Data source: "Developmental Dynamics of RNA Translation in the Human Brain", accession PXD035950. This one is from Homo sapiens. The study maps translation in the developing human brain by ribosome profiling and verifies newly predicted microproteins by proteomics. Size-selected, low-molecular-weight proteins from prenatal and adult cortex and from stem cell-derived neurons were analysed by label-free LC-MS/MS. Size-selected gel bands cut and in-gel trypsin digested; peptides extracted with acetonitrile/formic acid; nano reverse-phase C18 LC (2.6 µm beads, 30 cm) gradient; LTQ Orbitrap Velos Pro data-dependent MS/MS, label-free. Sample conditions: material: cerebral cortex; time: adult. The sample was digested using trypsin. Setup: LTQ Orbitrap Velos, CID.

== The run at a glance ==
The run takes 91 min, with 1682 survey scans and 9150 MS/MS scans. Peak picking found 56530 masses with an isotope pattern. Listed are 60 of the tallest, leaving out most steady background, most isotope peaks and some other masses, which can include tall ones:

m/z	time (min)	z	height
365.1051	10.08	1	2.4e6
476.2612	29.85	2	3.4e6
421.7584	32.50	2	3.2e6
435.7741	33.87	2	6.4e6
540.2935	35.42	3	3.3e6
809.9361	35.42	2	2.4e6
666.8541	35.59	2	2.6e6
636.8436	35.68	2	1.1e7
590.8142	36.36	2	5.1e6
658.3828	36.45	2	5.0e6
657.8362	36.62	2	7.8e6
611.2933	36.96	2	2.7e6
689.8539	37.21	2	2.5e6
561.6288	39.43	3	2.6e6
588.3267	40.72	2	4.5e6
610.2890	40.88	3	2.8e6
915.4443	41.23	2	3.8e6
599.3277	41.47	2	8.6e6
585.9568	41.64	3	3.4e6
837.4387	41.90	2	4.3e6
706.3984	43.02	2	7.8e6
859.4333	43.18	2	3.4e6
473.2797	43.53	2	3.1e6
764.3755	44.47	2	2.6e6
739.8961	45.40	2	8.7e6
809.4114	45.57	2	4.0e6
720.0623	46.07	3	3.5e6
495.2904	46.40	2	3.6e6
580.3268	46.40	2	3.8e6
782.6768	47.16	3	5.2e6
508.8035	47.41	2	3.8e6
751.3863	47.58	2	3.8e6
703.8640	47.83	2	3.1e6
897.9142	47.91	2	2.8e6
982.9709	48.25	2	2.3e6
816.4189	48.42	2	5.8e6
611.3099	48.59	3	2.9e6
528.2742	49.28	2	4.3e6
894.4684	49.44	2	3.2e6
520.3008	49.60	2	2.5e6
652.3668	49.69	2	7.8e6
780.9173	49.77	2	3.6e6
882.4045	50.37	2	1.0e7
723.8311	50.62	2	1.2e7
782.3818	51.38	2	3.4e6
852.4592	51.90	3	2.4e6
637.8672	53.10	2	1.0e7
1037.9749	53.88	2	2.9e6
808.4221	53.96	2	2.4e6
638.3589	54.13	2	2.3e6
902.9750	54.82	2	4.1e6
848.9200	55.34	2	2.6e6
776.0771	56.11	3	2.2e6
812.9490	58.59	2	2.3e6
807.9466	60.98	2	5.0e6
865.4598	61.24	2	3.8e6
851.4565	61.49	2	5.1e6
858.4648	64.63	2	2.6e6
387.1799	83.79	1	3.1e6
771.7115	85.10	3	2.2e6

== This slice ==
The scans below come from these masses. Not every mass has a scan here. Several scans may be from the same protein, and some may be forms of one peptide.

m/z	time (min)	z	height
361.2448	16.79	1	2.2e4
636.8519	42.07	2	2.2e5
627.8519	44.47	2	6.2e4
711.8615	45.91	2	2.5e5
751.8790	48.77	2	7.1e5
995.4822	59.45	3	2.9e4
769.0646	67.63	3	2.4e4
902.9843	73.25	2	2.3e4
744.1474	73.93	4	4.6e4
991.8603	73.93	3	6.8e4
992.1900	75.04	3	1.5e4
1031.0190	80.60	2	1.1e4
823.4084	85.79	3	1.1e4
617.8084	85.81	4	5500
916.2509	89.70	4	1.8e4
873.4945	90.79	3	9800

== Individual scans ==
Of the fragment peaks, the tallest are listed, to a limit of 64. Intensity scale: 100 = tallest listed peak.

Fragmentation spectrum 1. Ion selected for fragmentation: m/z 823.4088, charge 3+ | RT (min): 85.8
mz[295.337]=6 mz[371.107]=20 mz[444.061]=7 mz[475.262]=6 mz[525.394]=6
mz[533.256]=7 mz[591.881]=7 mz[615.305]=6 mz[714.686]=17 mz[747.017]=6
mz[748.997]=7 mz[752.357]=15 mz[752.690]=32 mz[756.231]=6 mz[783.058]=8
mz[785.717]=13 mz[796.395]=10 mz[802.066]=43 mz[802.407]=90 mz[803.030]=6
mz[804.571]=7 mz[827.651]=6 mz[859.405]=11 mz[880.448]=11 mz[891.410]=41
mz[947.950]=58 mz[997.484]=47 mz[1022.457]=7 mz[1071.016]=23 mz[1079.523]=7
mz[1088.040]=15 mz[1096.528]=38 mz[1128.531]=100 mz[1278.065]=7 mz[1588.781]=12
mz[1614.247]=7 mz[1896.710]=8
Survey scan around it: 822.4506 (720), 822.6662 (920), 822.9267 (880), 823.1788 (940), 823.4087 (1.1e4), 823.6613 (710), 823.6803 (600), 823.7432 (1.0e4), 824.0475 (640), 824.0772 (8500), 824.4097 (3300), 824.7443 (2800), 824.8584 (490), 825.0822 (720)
Peptide: LVDFVIHFMEEIDKEISEM(+15.99)K (0.90)
Source protein: Actin-related protein 2/3 complex subunit 4 (ARPC4, P59998)
Annotated peaks:
m/z 475.262: b4+
m/z 752.357: y6+
m/z 752.690: y18+++
m/z 785.717: y19+++
m/z 859.405: y14-CH4SO++
m/z 880.448: y7+
m/z 891.410: y14++
m/z 947.950: y15++
m/z 997.484: y16++
m/z 1071.016: y17++
m/z 1079.523: b18-NH3++
m/z 1088.040: b18++
m/z 1096.528: y18-CH4SO++
m/z 1128.531: y18++
m/z 1588.781: b13+

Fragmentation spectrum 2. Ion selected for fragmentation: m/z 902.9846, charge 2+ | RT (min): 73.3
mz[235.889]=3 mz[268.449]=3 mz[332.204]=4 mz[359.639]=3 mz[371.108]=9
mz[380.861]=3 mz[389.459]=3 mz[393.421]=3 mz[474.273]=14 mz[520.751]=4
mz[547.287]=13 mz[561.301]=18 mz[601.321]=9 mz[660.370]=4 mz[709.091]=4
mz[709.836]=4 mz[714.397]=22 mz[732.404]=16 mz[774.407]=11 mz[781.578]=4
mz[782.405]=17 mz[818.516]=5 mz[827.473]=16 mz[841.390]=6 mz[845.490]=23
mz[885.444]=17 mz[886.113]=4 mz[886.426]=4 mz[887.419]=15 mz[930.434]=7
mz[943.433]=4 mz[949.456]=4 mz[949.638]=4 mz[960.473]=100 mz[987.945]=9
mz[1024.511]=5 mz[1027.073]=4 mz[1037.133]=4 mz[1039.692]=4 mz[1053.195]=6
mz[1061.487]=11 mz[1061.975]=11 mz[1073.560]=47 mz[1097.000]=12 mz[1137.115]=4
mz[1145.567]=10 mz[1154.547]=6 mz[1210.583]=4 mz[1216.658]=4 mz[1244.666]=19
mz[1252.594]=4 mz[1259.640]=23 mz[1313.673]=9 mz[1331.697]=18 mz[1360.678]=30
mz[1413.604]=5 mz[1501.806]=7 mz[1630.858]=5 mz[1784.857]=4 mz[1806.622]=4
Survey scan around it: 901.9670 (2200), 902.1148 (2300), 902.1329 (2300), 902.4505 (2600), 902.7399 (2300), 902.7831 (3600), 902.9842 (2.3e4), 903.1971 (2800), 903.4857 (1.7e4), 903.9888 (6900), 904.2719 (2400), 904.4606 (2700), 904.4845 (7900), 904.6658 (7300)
Peptide: FALITWIGENVSGLQ(+0.98)R (0.95)
Source protein: Coactosin-like protein (COTL1, Q14019)
Annotated peaks:
m/z 474.273: y4+
m/z 561.301: y5+
m/z 660.370: y6+
m/z 714.397: b6-H2O+
m/z 732.404: b6+
m/z 774.407: y7+
m/z 827.473: b7-H2O+
m/z 845.490: b7+
m/z 885.444: y8-H2O+
m/z 886.426: y8-NH3+
m/z 943.433: y9-NH3+
m/z 960.473: y9+
m/z 1073.560: y10+
m/z 1244.666: b11+
m/z 1259.640: y11+
m/z 1313.673: b12-H2O+
m/z 1331.697: b12+
m/z 1360.678: y12+
m/z 1501.806: b14+
m/z 1630.858: b15+

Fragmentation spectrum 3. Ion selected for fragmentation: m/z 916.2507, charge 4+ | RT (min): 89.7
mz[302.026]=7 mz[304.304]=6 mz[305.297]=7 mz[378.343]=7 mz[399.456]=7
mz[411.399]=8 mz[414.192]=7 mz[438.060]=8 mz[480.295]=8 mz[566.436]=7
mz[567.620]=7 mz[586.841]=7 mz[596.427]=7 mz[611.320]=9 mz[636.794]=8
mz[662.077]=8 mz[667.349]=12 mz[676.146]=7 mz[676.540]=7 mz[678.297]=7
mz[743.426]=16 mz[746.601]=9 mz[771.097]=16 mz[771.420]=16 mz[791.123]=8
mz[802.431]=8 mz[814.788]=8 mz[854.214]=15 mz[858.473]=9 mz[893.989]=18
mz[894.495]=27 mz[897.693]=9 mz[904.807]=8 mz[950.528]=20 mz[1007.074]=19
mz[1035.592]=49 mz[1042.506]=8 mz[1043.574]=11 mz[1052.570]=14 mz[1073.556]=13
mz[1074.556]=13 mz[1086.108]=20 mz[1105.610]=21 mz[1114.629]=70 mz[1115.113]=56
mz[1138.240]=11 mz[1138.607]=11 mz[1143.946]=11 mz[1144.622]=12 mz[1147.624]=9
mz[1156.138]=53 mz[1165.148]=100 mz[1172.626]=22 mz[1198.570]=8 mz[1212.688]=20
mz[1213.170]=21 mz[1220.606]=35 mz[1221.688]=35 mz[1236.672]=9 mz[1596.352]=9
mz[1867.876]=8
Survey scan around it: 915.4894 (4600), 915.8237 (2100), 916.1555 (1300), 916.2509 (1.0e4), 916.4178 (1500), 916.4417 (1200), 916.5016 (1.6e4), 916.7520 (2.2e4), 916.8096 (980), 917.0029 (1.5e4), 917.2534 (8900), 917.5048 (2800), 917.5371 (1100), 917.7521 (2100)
Peptide: TLTSLNIESNFITGTGILALVEALKENDTLTEIK (0.90)
Source protein: Tropomodulin-2 (TMOD2, Q9NZR1)
Annotated peaks:
m/z 743.426: b7+
m/z 802.431: y7-NH3+
m/z 814.788: y23+++
m/z 858.473: y15++
m/z 893.989: y16++
m/z 894.495: y16++ 13C
m/z 950.528: y17++
m/z 1007.074: y18++
m/z 1035.592: y19++
m/z 1073.556: b10+
m/z 1074.556: b10+ 13C
m/z 1086.108: y20++
m/z 1105.610: y21-H2O++
m/z 1114.629: y21++
m/z 1156.138: y22-H2O++
m/z 1165.148: y22++
m/z 1172.626: y10-H2O+
m/z 1212.688: y23-H2O++
m/z 1213.170: y23-NH3++
m/z 1220.606: b11+
m/z 1221.688: y23++

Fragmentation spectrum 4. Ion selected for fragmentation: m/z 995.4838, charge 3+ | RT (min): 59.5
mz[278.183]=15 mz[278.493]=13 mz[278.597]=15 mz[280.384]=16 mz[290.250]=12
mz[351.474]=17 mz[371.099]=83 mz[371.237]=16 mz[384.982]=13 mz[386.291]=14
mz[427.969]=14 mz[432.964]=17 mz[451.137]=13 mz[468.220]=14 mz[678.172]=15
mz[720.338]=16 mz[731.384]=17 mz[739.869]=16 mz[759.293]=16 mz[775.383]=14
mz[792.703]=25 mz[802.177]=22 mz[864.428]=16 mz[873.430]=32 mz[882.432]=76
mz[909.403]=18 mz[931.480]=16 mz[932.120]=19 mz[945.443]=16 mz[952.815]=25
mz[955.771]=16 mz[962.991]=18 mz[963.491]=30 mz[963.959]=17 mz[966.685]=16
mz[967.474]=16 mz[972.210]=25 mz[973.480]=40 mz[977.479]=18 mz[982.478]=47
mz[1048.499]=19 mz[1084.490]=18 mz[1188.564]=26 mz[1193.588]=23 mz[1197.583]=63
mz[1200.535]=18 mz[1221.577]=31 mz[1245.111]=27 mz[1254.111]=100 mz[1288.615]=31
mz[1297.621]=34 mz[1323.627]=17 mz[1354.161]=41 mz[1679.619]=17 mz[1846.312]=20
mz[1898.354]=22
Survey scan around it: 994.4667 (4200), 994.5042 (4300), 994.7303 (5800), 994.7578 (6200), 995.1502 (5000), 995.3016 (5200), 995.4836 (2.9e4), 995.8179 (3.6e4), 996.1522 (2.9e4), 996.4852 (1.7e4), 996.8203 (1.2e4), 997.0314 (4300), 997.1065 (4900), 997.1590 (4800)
Peptide: HVGDLGNVTADKDGVADVSIEDSVISLSGD (0.90)
Source protein: Superoxide dismutase [Cu-Zn] (SOD1, P00441)
Annotated peaks:
m/z 739.869: b15++
m/z 775.383: b16++
m/z 873.430: b18-H2O++
m/z 882.432: b18++
m/z 973.480: b20-H2O++
m/z 982.478: b20++
m/z 1188.564: b24-H2O++
m/z 1197.583: b24++
m/z 1221.577: y12+
m/z 1245.111: b25-H2O++
m/z 1254.111: b25++
m/z 1288.615: y26++
m/z 1297.621: b26++
m/z 1354.161: b27++

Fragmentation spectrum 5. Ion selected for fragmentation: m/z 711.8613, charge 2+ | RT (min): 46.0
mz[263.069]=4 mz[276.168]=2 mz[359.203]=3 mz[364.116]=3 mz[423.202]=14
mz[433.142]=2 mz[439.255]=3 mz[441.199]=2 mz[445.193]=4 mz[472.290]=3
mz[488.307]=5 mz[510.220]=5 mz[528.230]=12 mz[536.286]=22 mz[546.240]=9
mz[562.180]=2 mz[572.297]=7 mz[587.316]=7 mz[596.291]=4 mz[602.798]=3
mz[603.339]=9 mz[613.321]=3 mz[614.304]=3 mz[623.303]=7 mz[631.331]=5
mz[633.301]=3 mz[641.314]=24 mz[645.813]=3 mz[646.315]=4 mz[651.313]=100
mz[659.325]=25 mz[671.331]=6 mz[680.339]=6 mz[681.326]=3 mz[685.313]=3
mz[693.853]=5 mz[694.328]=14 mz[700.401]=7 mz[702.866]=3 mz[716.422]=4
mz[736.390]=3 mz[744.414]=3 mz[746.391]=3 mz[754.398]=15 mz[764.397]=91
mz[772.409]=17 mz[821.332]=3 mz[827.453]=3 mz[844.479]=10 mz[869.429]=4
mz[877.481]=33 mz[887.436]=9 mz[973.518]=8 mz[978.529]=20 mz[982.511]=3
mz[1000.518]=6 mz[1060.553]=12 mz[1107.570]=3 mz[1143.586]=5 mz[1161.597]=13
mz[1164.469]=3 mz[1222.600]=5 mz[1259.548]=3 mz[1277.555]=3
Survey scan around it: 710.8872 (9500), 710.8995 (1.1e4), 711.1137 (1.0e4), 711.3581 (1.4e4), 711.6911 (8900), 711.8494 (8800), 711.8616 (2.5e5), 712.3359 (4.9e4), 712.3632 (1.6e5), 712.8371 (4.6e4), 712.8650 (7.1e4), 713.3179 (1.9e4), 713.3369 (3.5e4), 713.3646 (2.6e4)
Peptide: LSDETLIDIM(+15.99)TR (0.99)
Source protein: Hexokinase-1 (HK1, P19367)
Annotated peaks:
m/z 276.168: y2+
m/z 359.203: y3-CH4SO+
m/z 423.202: y3+
m/z 445.193: b4+
m/z 472.290: y4-CH4SO+
m/z 528.230: b5-H2O+
m/z 536.286: y4+
m/z 546.240: b5+
m/z 587.316: y5-CH4SO+
m/z 602.798: y10-H2O++
m/z 631.331: a6+
m/z 633.301: y5-H2O+
m/z 641.314: b6-H2O+
m/z 646.315: y11-H2O++
m/z 651.313: y5+
m/z 659.325: b6+
m/z 700.401: y6-CH4SO+
m/z 744.414: a7+
m/z 746.391: y6-H2O+
m/z 754.398: b7-H2O+
m/z 764.397: y6+
m/z 772.409: b7+
m/z 869.429: b8-H2O+
m/z 877.481: y7+
m/z 887.436: b8+
m/z 978.529: y8+
m/z 982.511: b9-H2O+
m/z 1000.518: b9+
m/z 1107.570: y9+
m/z 1222.600: y10+

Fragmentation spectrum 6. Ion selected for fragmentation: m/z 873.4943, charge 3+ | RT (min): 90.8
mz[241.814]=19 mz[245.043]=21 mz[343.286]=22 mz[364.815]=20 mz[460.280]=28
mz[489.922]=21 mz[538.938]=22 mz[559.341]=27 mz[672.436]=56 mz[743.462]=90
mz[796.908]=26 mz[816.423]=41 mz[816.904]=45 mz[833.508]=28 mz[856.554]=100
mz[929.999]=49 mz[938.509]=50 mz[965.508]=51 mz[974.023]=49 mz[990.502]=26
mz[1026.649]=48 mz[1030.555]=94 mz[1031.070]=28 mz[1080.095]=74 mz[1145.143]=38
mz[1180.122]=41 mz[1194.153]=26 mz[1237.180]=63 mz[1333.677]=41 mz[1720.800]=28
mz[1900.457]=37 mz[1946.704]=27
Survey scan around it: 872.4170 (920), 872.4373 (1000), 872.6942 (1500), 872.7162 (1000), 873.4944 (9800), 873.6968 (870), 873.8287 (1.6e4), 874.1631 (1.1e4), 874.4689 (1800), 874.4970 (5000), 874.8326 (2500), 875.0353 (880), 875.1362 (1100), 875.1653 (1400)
Peptide: TLTSLNIESNFITGTGILALVEALK (0.90)
Source protein: Tropomodulin-2 (TMOD2, Q9NZR1)
Annotated peaks:
m/z 460.280: y4+
m/z 559.341: y5+
m/z 672.436: y6+
m/z 743.462: y7+
m/z 856.554: y8+
m/z 929.999: y18-NH3++
m/z 938.509: y18++
m/z 1026.649: y10+
m/z 1194.153: y23-NH3++
m/z 1333.677: b12+

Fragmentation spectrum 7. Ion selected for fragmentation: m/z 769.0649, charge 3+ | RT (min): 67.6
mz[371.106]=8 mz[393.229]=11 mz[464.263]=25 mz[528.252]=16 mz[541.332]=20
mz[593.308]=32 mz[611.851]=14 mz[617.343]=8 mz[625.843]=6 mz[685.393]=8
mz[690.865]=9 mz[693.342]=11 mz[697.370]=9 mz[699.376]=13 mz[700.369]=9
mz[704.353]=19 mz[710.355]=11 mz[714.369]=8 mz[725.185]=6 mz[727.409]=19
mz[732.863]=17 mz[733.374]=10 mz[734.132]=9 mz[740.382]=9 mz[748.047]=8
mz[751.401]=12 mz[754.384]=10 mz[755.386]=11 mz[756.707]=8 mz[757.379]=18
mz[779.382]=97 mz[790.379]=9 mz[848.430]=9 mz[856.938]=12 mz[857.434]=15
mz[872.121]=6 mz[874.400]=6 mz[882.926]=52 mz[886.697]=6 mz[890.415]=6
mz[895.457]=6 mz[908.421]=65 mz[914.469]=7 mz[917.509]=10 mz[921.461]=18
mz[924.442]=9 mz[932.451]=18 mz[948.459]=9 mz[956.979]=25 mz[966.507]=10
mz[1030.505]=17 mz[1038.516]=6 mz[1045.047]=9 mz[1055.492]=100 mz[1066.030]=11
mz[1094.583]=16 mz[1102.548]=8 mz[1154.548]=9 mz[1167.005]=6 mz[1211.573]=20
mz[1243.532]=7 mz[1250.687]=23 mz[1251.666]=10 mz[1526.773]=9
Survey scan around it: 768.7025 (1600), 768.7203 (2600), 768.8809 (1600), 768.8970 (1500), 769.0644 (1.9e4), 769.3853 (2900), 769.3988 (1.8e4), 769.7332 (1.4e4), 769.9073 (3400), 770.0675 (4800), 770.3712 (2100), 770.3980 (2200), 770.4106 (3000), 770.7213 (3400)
Peptide: AKQ(+0.98)IVWNGPVGVFEWEAFAR (0.95)
Source protein: Phosphoglycerate kinase 1 (PGK1, P00558)
Annotated peaks:
m/z 393.229: y3+
m/z 464.263: y4+
m/z 528.252: y8++
m/z 541.332: b5+
m/z 593.308: y5+
m/z 617.343: b12-NH3++
m/z 625.843: b12++
m/z 690.865: b13-NH3++
m/z 699.376: b13++
m/z 704.353: y12++
m/z 727.409: b6+
m/z 732.863: y13++
m/z 755.386: b14-NH3++
m/z 779.382: y6+
m/z 848.430: b15-NH3++
m/z 856.938: b15++
m/z 857.434: b15++ 13C
m/z 874.400: y15-NH3++
m/z 882.926: y15++
m/z 890.415: y7-H2O+
m/z 908.421: y7+
m/z 921.461: b16++
m/z 932.451: y16++
m/z 948.459: b17-NH3++
m/z 956.979: b17++
m/z 1030.505: b18++
m/z 1055.492: y8+
m/z 1066.030: b19++
m/z 1094.583: b10+
m/z 1154.548: y9+
m/z 1211.573: y10+
m/z 1250.687: b12+
m/z 1526.773: b14+

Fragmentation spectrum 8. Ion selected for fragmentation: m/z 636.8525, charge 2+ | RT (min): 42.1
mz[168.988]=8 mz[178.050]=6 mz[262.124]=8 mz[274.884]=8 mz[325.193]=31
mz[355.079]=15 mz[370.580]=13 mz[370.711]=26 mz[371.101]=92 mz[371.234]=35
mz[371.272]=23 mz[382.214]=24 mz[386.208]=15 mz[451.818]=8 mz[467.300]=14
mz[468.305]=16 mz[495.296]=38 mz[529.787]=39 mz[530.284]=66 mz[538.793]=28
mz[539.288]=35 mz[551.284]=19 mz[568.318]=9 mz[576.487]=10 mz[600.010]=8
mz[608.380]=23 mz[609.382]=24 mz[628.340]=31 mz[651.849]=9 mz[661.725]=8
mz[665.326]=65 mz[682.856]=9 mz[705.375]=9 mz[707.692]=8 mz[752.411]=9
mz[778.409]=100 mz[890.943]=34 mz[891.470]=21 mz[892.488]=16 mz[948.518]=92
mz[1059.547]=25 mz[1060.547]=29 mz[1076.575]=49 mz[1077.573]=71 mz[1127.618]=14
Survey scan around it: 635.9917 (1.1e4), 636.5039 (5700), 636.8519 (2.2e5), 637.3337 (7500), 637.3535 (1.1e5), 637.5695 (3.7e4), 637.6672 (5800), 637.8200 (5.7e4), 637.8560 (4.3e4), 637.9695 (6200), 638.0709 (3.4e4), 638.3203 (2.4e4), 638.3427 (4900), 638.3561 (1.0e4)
Peptide: PVQGIINFEQK (0.99)
Source protein: Superoxide dismutase [Cu-Zn] (SOD1, P00441)
Annotated peaks:
m/z 325.193: b3+
m/z 382.214: b4+
m/z 386.208: y3-H2O+
m/z 467.300: a5+
m/z 495.296: b5+
m/z 529.787: y9-H2O++
m/z 530.284: y9-NH3++
m/z 538.793: y9++
m/z 551.284: y4+
m/z 608.380: b6+
m/z 628.340: p-NH3++
m/z 665.326: y5+
m/z 778.409: y6+
m/z 948.518: y8+
m/z 1059.547: y9-NH3+
m/z 1060.547: y9-NH3+ 13C
m/z 1076.575: y9+

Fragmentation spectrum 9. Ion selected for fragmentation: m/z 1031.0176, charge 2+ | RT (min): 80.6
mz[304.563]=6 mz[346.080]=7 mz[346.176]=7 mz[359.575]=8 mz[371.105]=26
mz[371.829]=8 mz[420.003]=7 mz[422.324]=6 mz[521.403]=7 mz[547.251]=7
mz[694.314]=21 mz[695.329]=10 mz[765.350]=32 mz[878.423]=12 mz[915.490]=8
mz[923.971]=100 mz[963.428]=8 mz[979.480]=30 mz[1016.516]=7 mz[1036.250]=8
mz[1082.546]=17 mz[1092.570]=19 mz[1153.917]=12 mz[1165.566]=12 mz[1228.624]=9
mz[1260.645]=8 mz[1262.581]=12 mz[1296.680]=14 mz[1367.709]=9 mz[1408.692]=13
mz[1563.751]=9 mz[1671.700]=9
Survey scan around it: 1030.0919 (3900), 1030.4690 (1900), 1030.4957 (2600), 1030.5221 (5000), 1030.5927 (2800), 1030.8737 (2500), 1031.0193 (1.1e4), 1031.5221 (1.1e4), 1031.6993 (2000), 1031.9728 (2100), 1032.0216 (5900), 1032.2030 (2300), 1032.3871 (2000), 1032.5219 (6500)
Peptide: DVPWGVDSLITLAFQDQ(+0.98)R (0.50) / DVPWGVDSLITLAFQ(+0.98)DQR (0.40)
The doubt is over which residue is modified.
Source protein: Fascin (FSCN1, Q16658)
Annotated peaks under the best match:
m/z 547.251: y4+
m/z 694.314: y5+
m/z 765.350: y6+
m/z 878.423: y7+
m/z 923.971: y16++
m/z 979.480: y8+
m/z 1082.546: b10+
m/z 1092.570: y9+
m/z 1165.566: b11-H2O+
m/z 1296.680: b12+
m/z 1367.709: b13+

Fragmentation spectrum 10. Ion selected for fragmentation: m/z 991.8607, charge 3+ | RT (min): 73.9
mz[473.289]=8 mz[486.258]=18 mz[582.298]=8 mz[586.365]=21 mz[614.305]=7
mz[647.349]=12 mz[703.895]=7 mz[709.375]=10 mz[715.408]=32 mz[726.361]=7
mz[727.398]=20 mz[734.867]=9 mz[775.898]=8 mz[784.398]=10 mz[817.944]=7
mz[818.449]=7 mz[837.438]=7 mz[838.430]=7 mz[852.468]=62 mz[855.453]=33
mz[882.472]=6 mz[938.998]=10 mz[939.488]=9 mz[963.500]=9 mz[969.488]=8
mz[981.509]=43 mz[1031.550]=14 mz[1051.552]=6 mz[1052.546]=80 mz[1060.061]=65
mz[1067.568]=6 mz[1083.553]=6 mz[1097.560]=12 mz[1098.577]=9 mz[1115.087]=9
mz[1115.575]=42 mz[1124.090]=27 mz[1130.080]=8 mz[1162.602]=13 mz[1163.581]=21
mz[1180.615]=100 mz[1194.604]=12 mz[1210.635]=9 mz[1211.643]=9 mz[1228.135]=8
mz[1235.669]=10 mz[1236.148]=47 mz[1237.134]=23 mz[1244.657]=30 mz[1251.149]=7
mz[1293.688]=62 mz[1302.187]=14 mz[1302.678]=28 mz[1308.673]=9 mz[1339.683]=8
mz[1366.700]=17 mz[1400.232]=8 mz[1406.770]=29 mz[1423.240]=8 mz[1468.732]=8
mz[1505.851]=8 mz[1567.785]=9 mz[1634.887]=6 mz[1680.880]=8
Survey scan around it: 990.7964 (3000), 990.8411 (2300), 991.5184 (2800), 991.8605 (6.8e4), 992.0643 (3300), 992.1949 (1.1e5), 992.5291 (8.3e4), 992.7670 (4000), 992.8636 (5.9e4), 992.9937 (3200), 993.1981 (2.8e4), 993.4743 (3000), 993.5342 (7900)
Peptide: KLEDQLQGGQLEEVILQAEHELNLAR (0.99)
Source protein: NADH dehydrogenase [ubiquinone] 1 alpha subcomplex subunit 5 (NDUFA5, Q16718)
Annotated peaks:
m/z 473.289: y4+
m/z 486.258: b4+
m/z 582.298: y10-NH3++
m/z 586.365: y5+
m/z 614.305: b5+
m/z 647.349: y11++
m/z 703.895: y12++
m/z 709.375: b6-H2O+
m/z 715.408: y6+
m/z 726.361: b13-NH3++
m/z 727.398: b6+
m/z 734.867: b13++
m/z 775.898: b14-NH3++
m/z 784.398: b14++
m/z 817.944: y14++
m/z 818.449: y14++ 13C
m/z 837.438: b7-H2O+
m/z 838.430: b7-NH3+
m/z 852.468: y7+
m/z 855.453: b7+
m/z 882.472: y15++
m/z 938.998: y16++
m/z 963.500: y8-H2O+
m/z 969.488: b9+
m/z 981.509: y8+
m/z 1031.550: y18++
m/z 1051.552: y19-NH3++
m/z 1052.546: y9+
m/z 1060.061: y19++
m/z 1097.560: b10+
m/z 1115.087: y20-H2O++
m/z 1115.575: y20-NH3++
m/z 1124.090: y20++
m/z 1130.080: b20++
m/z 1162.602: y10-H2O+
m/z 1163.581: y10-NH3+
m/z 1180.615: y10+
m/z 1194.604: b21++
m/z 1210.635: b11+
m/z 1211.643: b11+ 13C
m/z 1235.669: y22-H2O++
m/z 1236.148: y22-NH3++
m/z 1244.657: y22++
m/z 1251.149: b22++
m/z 1293.688: y11+
m/z 1302.187: y23++
m/z 1302.678: y23++ 13C
m/z 1339.683: b12+
m/z 1366.700: y24++
m/z 1400.232: b25++
m/z 1406.770: y12+
m/z 1423.240: y25++
m/z 1468.732: b13+
m/z 1505.851: y13+
m/z 1567.785: b14+
m/z 1634.887: y14+
m/z 1680.880: b15+

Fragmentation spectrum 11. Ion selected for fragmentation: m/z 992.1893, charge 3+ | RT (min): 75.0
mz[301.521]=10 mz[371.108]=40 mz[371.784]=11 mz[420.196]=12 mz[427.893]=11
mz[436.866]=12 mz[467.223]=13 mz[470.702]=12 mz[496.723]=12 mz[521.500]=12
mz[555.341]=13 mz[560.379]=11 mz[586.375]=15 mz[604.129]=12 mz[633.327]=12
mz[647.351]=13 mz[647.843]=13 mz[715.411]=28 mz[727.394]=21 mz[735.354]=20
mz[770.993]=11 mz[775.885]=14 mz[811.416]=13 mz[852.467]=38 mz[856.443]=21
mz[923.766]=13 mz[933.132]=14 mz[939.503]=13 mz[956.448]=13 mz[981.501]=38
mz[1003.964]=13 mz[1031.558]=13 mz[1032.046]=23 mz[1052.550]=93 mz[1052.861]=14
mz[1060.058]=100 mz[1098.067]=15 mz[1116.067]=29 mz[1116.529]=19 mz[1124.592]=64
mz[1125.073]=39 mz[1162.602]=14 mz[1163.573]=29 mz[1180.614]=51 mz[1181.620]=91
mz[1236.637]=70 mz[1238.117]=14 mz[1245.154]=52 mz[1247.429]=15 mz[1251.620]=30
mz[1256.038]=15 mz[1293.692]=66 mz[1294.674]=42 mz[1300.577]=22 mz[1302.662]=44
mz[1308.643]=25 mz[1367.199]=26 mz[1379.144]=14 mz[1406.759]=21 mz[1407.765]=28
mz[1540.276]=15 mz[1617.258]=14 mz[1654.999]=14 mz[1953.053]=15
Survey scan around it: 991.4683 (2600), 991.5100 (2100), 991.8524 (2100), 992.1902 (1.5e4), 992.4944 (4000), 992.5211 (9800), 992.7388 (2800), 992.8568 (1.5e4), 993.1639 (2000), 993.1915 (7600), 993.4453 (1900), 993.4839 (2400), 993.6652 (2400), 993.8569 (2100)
Compared with scan 10, this peptide measures about 0.99 Da heavier. Recurring here: that scan's y8+, y9+, y10+, y11+, y11++, y12+, y18++ and y19++. Moved by the same mass, divided by the ion's charge: that scan's b7+ to 856.443, b13++ to 735.354, b22++ to 1251.620, y20++ to 1124.592, y22++ to 1245.154.
Peptide: KLEDQLQ(+0.98)GGQLEEVILQAEHELNLAR (0.98)
Source protein: NADH dehydrogenase [ubiquinone] 1 alpha subcomplex subunit 5 (NDUFA5, Q16718)
Annotated peaks:
m/z 586.375: y5+
m/z 647.351: y11++
m/z 715.411: y6+
m/z 727.394: b6+
m/z 735.354: b13++
m/z 775.885: b14-H2O++
m/z 852.467: y7+
m/z 856.443: b7+
m/z 981.501: y8+
m/z 1031.558: y18++
m/z 1052.550: y9+
m/z 1060.058: y19++
m/z 1116.067: y20-NH3++
m/z 1124.592: y20++
m/z 1162.602: y10-H2O+
m/z 1163.573: y10-NH3+
m/z 1180.614: y10+
m/z 1236.637: y22-NH3++
m/z 1245.154: y22++
m/z 1251.620: b22++
m/z 1293.692: y11+
m/z 1302.662: y23++
m/z 1308.643: b23++
m/z 1367.199: y24++
m/z 1406.759: y12+
m/z 1407.765: y12+ 13C

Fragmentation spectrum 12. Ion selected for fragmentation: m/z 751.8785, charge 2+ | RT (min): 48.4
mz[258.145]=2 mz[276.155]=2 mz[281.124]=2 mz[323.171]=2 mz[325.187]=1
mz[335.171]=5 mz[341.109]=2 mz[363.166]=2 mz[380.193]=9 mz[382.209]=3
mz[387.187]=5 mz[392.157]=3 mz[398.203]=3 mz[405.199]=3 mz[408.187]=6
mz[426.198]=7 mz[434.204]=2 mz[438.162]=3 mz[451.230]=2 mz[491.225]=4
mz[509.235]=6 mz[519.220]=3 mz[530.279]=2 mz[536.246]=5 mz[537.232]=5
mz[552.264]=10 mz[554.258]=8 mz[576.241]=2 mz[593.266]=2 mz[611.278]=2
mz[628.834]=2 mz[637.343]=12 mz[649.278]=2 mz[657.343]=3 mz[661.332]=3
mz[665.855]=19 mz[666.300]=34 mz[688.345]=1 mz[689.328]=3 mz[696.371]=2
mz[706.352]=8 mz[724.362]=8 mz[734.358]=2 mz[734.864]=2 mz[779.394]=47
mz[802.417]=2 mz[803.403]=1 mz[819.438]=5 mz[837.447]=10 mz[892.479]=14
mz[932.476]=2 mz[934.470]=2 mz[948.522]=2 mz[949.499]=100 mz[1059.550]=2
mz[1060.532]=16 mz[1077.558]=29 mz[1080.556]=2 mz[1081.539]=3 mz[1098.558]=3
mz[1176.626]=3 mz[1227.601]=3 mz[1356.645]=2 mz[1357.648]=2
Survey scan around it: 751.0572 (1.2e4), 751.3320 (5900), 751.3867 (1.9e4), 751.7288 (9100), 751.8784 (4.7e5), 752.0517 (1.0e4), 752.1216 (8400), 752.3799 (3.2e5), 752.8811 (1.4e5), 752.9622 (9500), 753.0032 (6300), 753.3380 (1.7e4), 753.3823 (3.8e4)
Peptide: GDGPVQGIINFEQ(+0.98)K (0.99)
Source protein: Superoxide dismutase [Cu-Zn] (SOD1, P00441)
Annotated peaks:
m/z 258.145: y2-H2O+
m/z 276.155: y2+
m/z 325.187: PVQ internal
m/z 382.209: GPVQ internal
m/z 387.187: y3-H2O+
m/z 398.203: a5+
m/z 405.199: y3+
m/z 408.187: b5-H2O+
m/z 426.198: b5+
m/z 530.279: y9-H2O++
m/z 536.246: b6-H2O+
m/z 537.232: b6-NH3+
m/z 552.264: y4+
m/z 554.258: b6+
m/z 593.266: b7-H2O+
m/z 611.278: b7+
m/z 628.834: y11-NH3++
m/z 637.343: y11++
m/z 649.278: y5-NH3+
m/z 657.343: y12-NH3++
m/z 665.855: y12++
m/z 696.371: a8+
m/z 706.352: b8-H2O+
m/z 724.362: b8+
m/z 779.394: y6+
m/z 819.438: b9-H2O+
m/z 837.447: b9+
m/z 892.479: y7+
m/z 932.476: y8-NH3+
m/z 934.470: b10-NH3+
m/z 949.499: y8+
m/z 1059.550: y9-H2O+
m/z 1060.532: y9-NH3+
m/z 1077.558: y9+
m/z 1080.556: b11-H2O+
m/z 1081.539: b11-NH3+
m/z 1098.558: b11+
m/z 1176.626: y10+
m/z 1227.601: b12+
m/z 1356.645: b13+
m/z 1357.648: b13+ 13C

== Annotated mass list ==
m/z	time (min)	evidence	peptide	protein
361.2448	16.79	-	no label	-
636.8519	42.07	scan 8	PVQGIINFEQK	SOD1
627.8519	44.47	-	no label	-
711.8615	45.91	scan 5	LSDETLIDIM(+15.99)TR	HK1
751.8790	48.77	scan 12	GDGPVQGIINFEQ(+0.98)K	SOD1
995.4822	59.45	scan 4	HVGDLGNVTADKDGVADVSIEDSVISLSGD	SOD1
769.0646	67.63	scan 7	AKQ(+0.98)IVWNGPVGVFEWEAFAR	PGK1
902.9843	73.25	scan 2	FALITWIGENVSGLQ(+0.98)R	COTL1
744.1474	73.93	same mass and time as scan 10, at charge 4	KLEDQLQGGQLEEVILQAEHELNLAR	NDUFA5
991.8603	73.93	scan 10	KLEDQLQGGQLEEVILQAEHELNLAR	NDUFA5
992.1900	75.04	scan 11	KLEDQLQ(+0.98)GGQLEEVILQAEHELNLAR	NDUFA5
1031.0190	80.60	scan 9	DVPWGVDSLITLAFQDQ(+0.98)R (site uncertain)	FSCN1
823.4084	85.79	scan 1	LVDFVIHFMEEIDKEISEM(+15.99)K	ARPC4
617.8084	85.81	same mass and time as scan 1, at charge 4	LVDFVIHFMEEIDKEISEM(+15.99)K	ARPC4
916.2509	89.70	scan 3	TLTSLNIESNFITGTGILALVEALKENDTLTEIK	TMOD2
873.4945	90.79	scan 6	TLTSLNIESNFITGTGILALVEALK	TMOD2

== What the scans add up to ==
- Scans 3 and 6: 2 peptides of Tropomodulin-2 (TMOD2, Q9NZR1). These scans cover residues 255-288 of its 351 residues.
- Scans 4, 8 and 12: 3 peptides of Superoxide dismutase [Cu-Zn] (SOD1, P00441). These scans cover residues 11-24 and 81-110 of its 154 residues.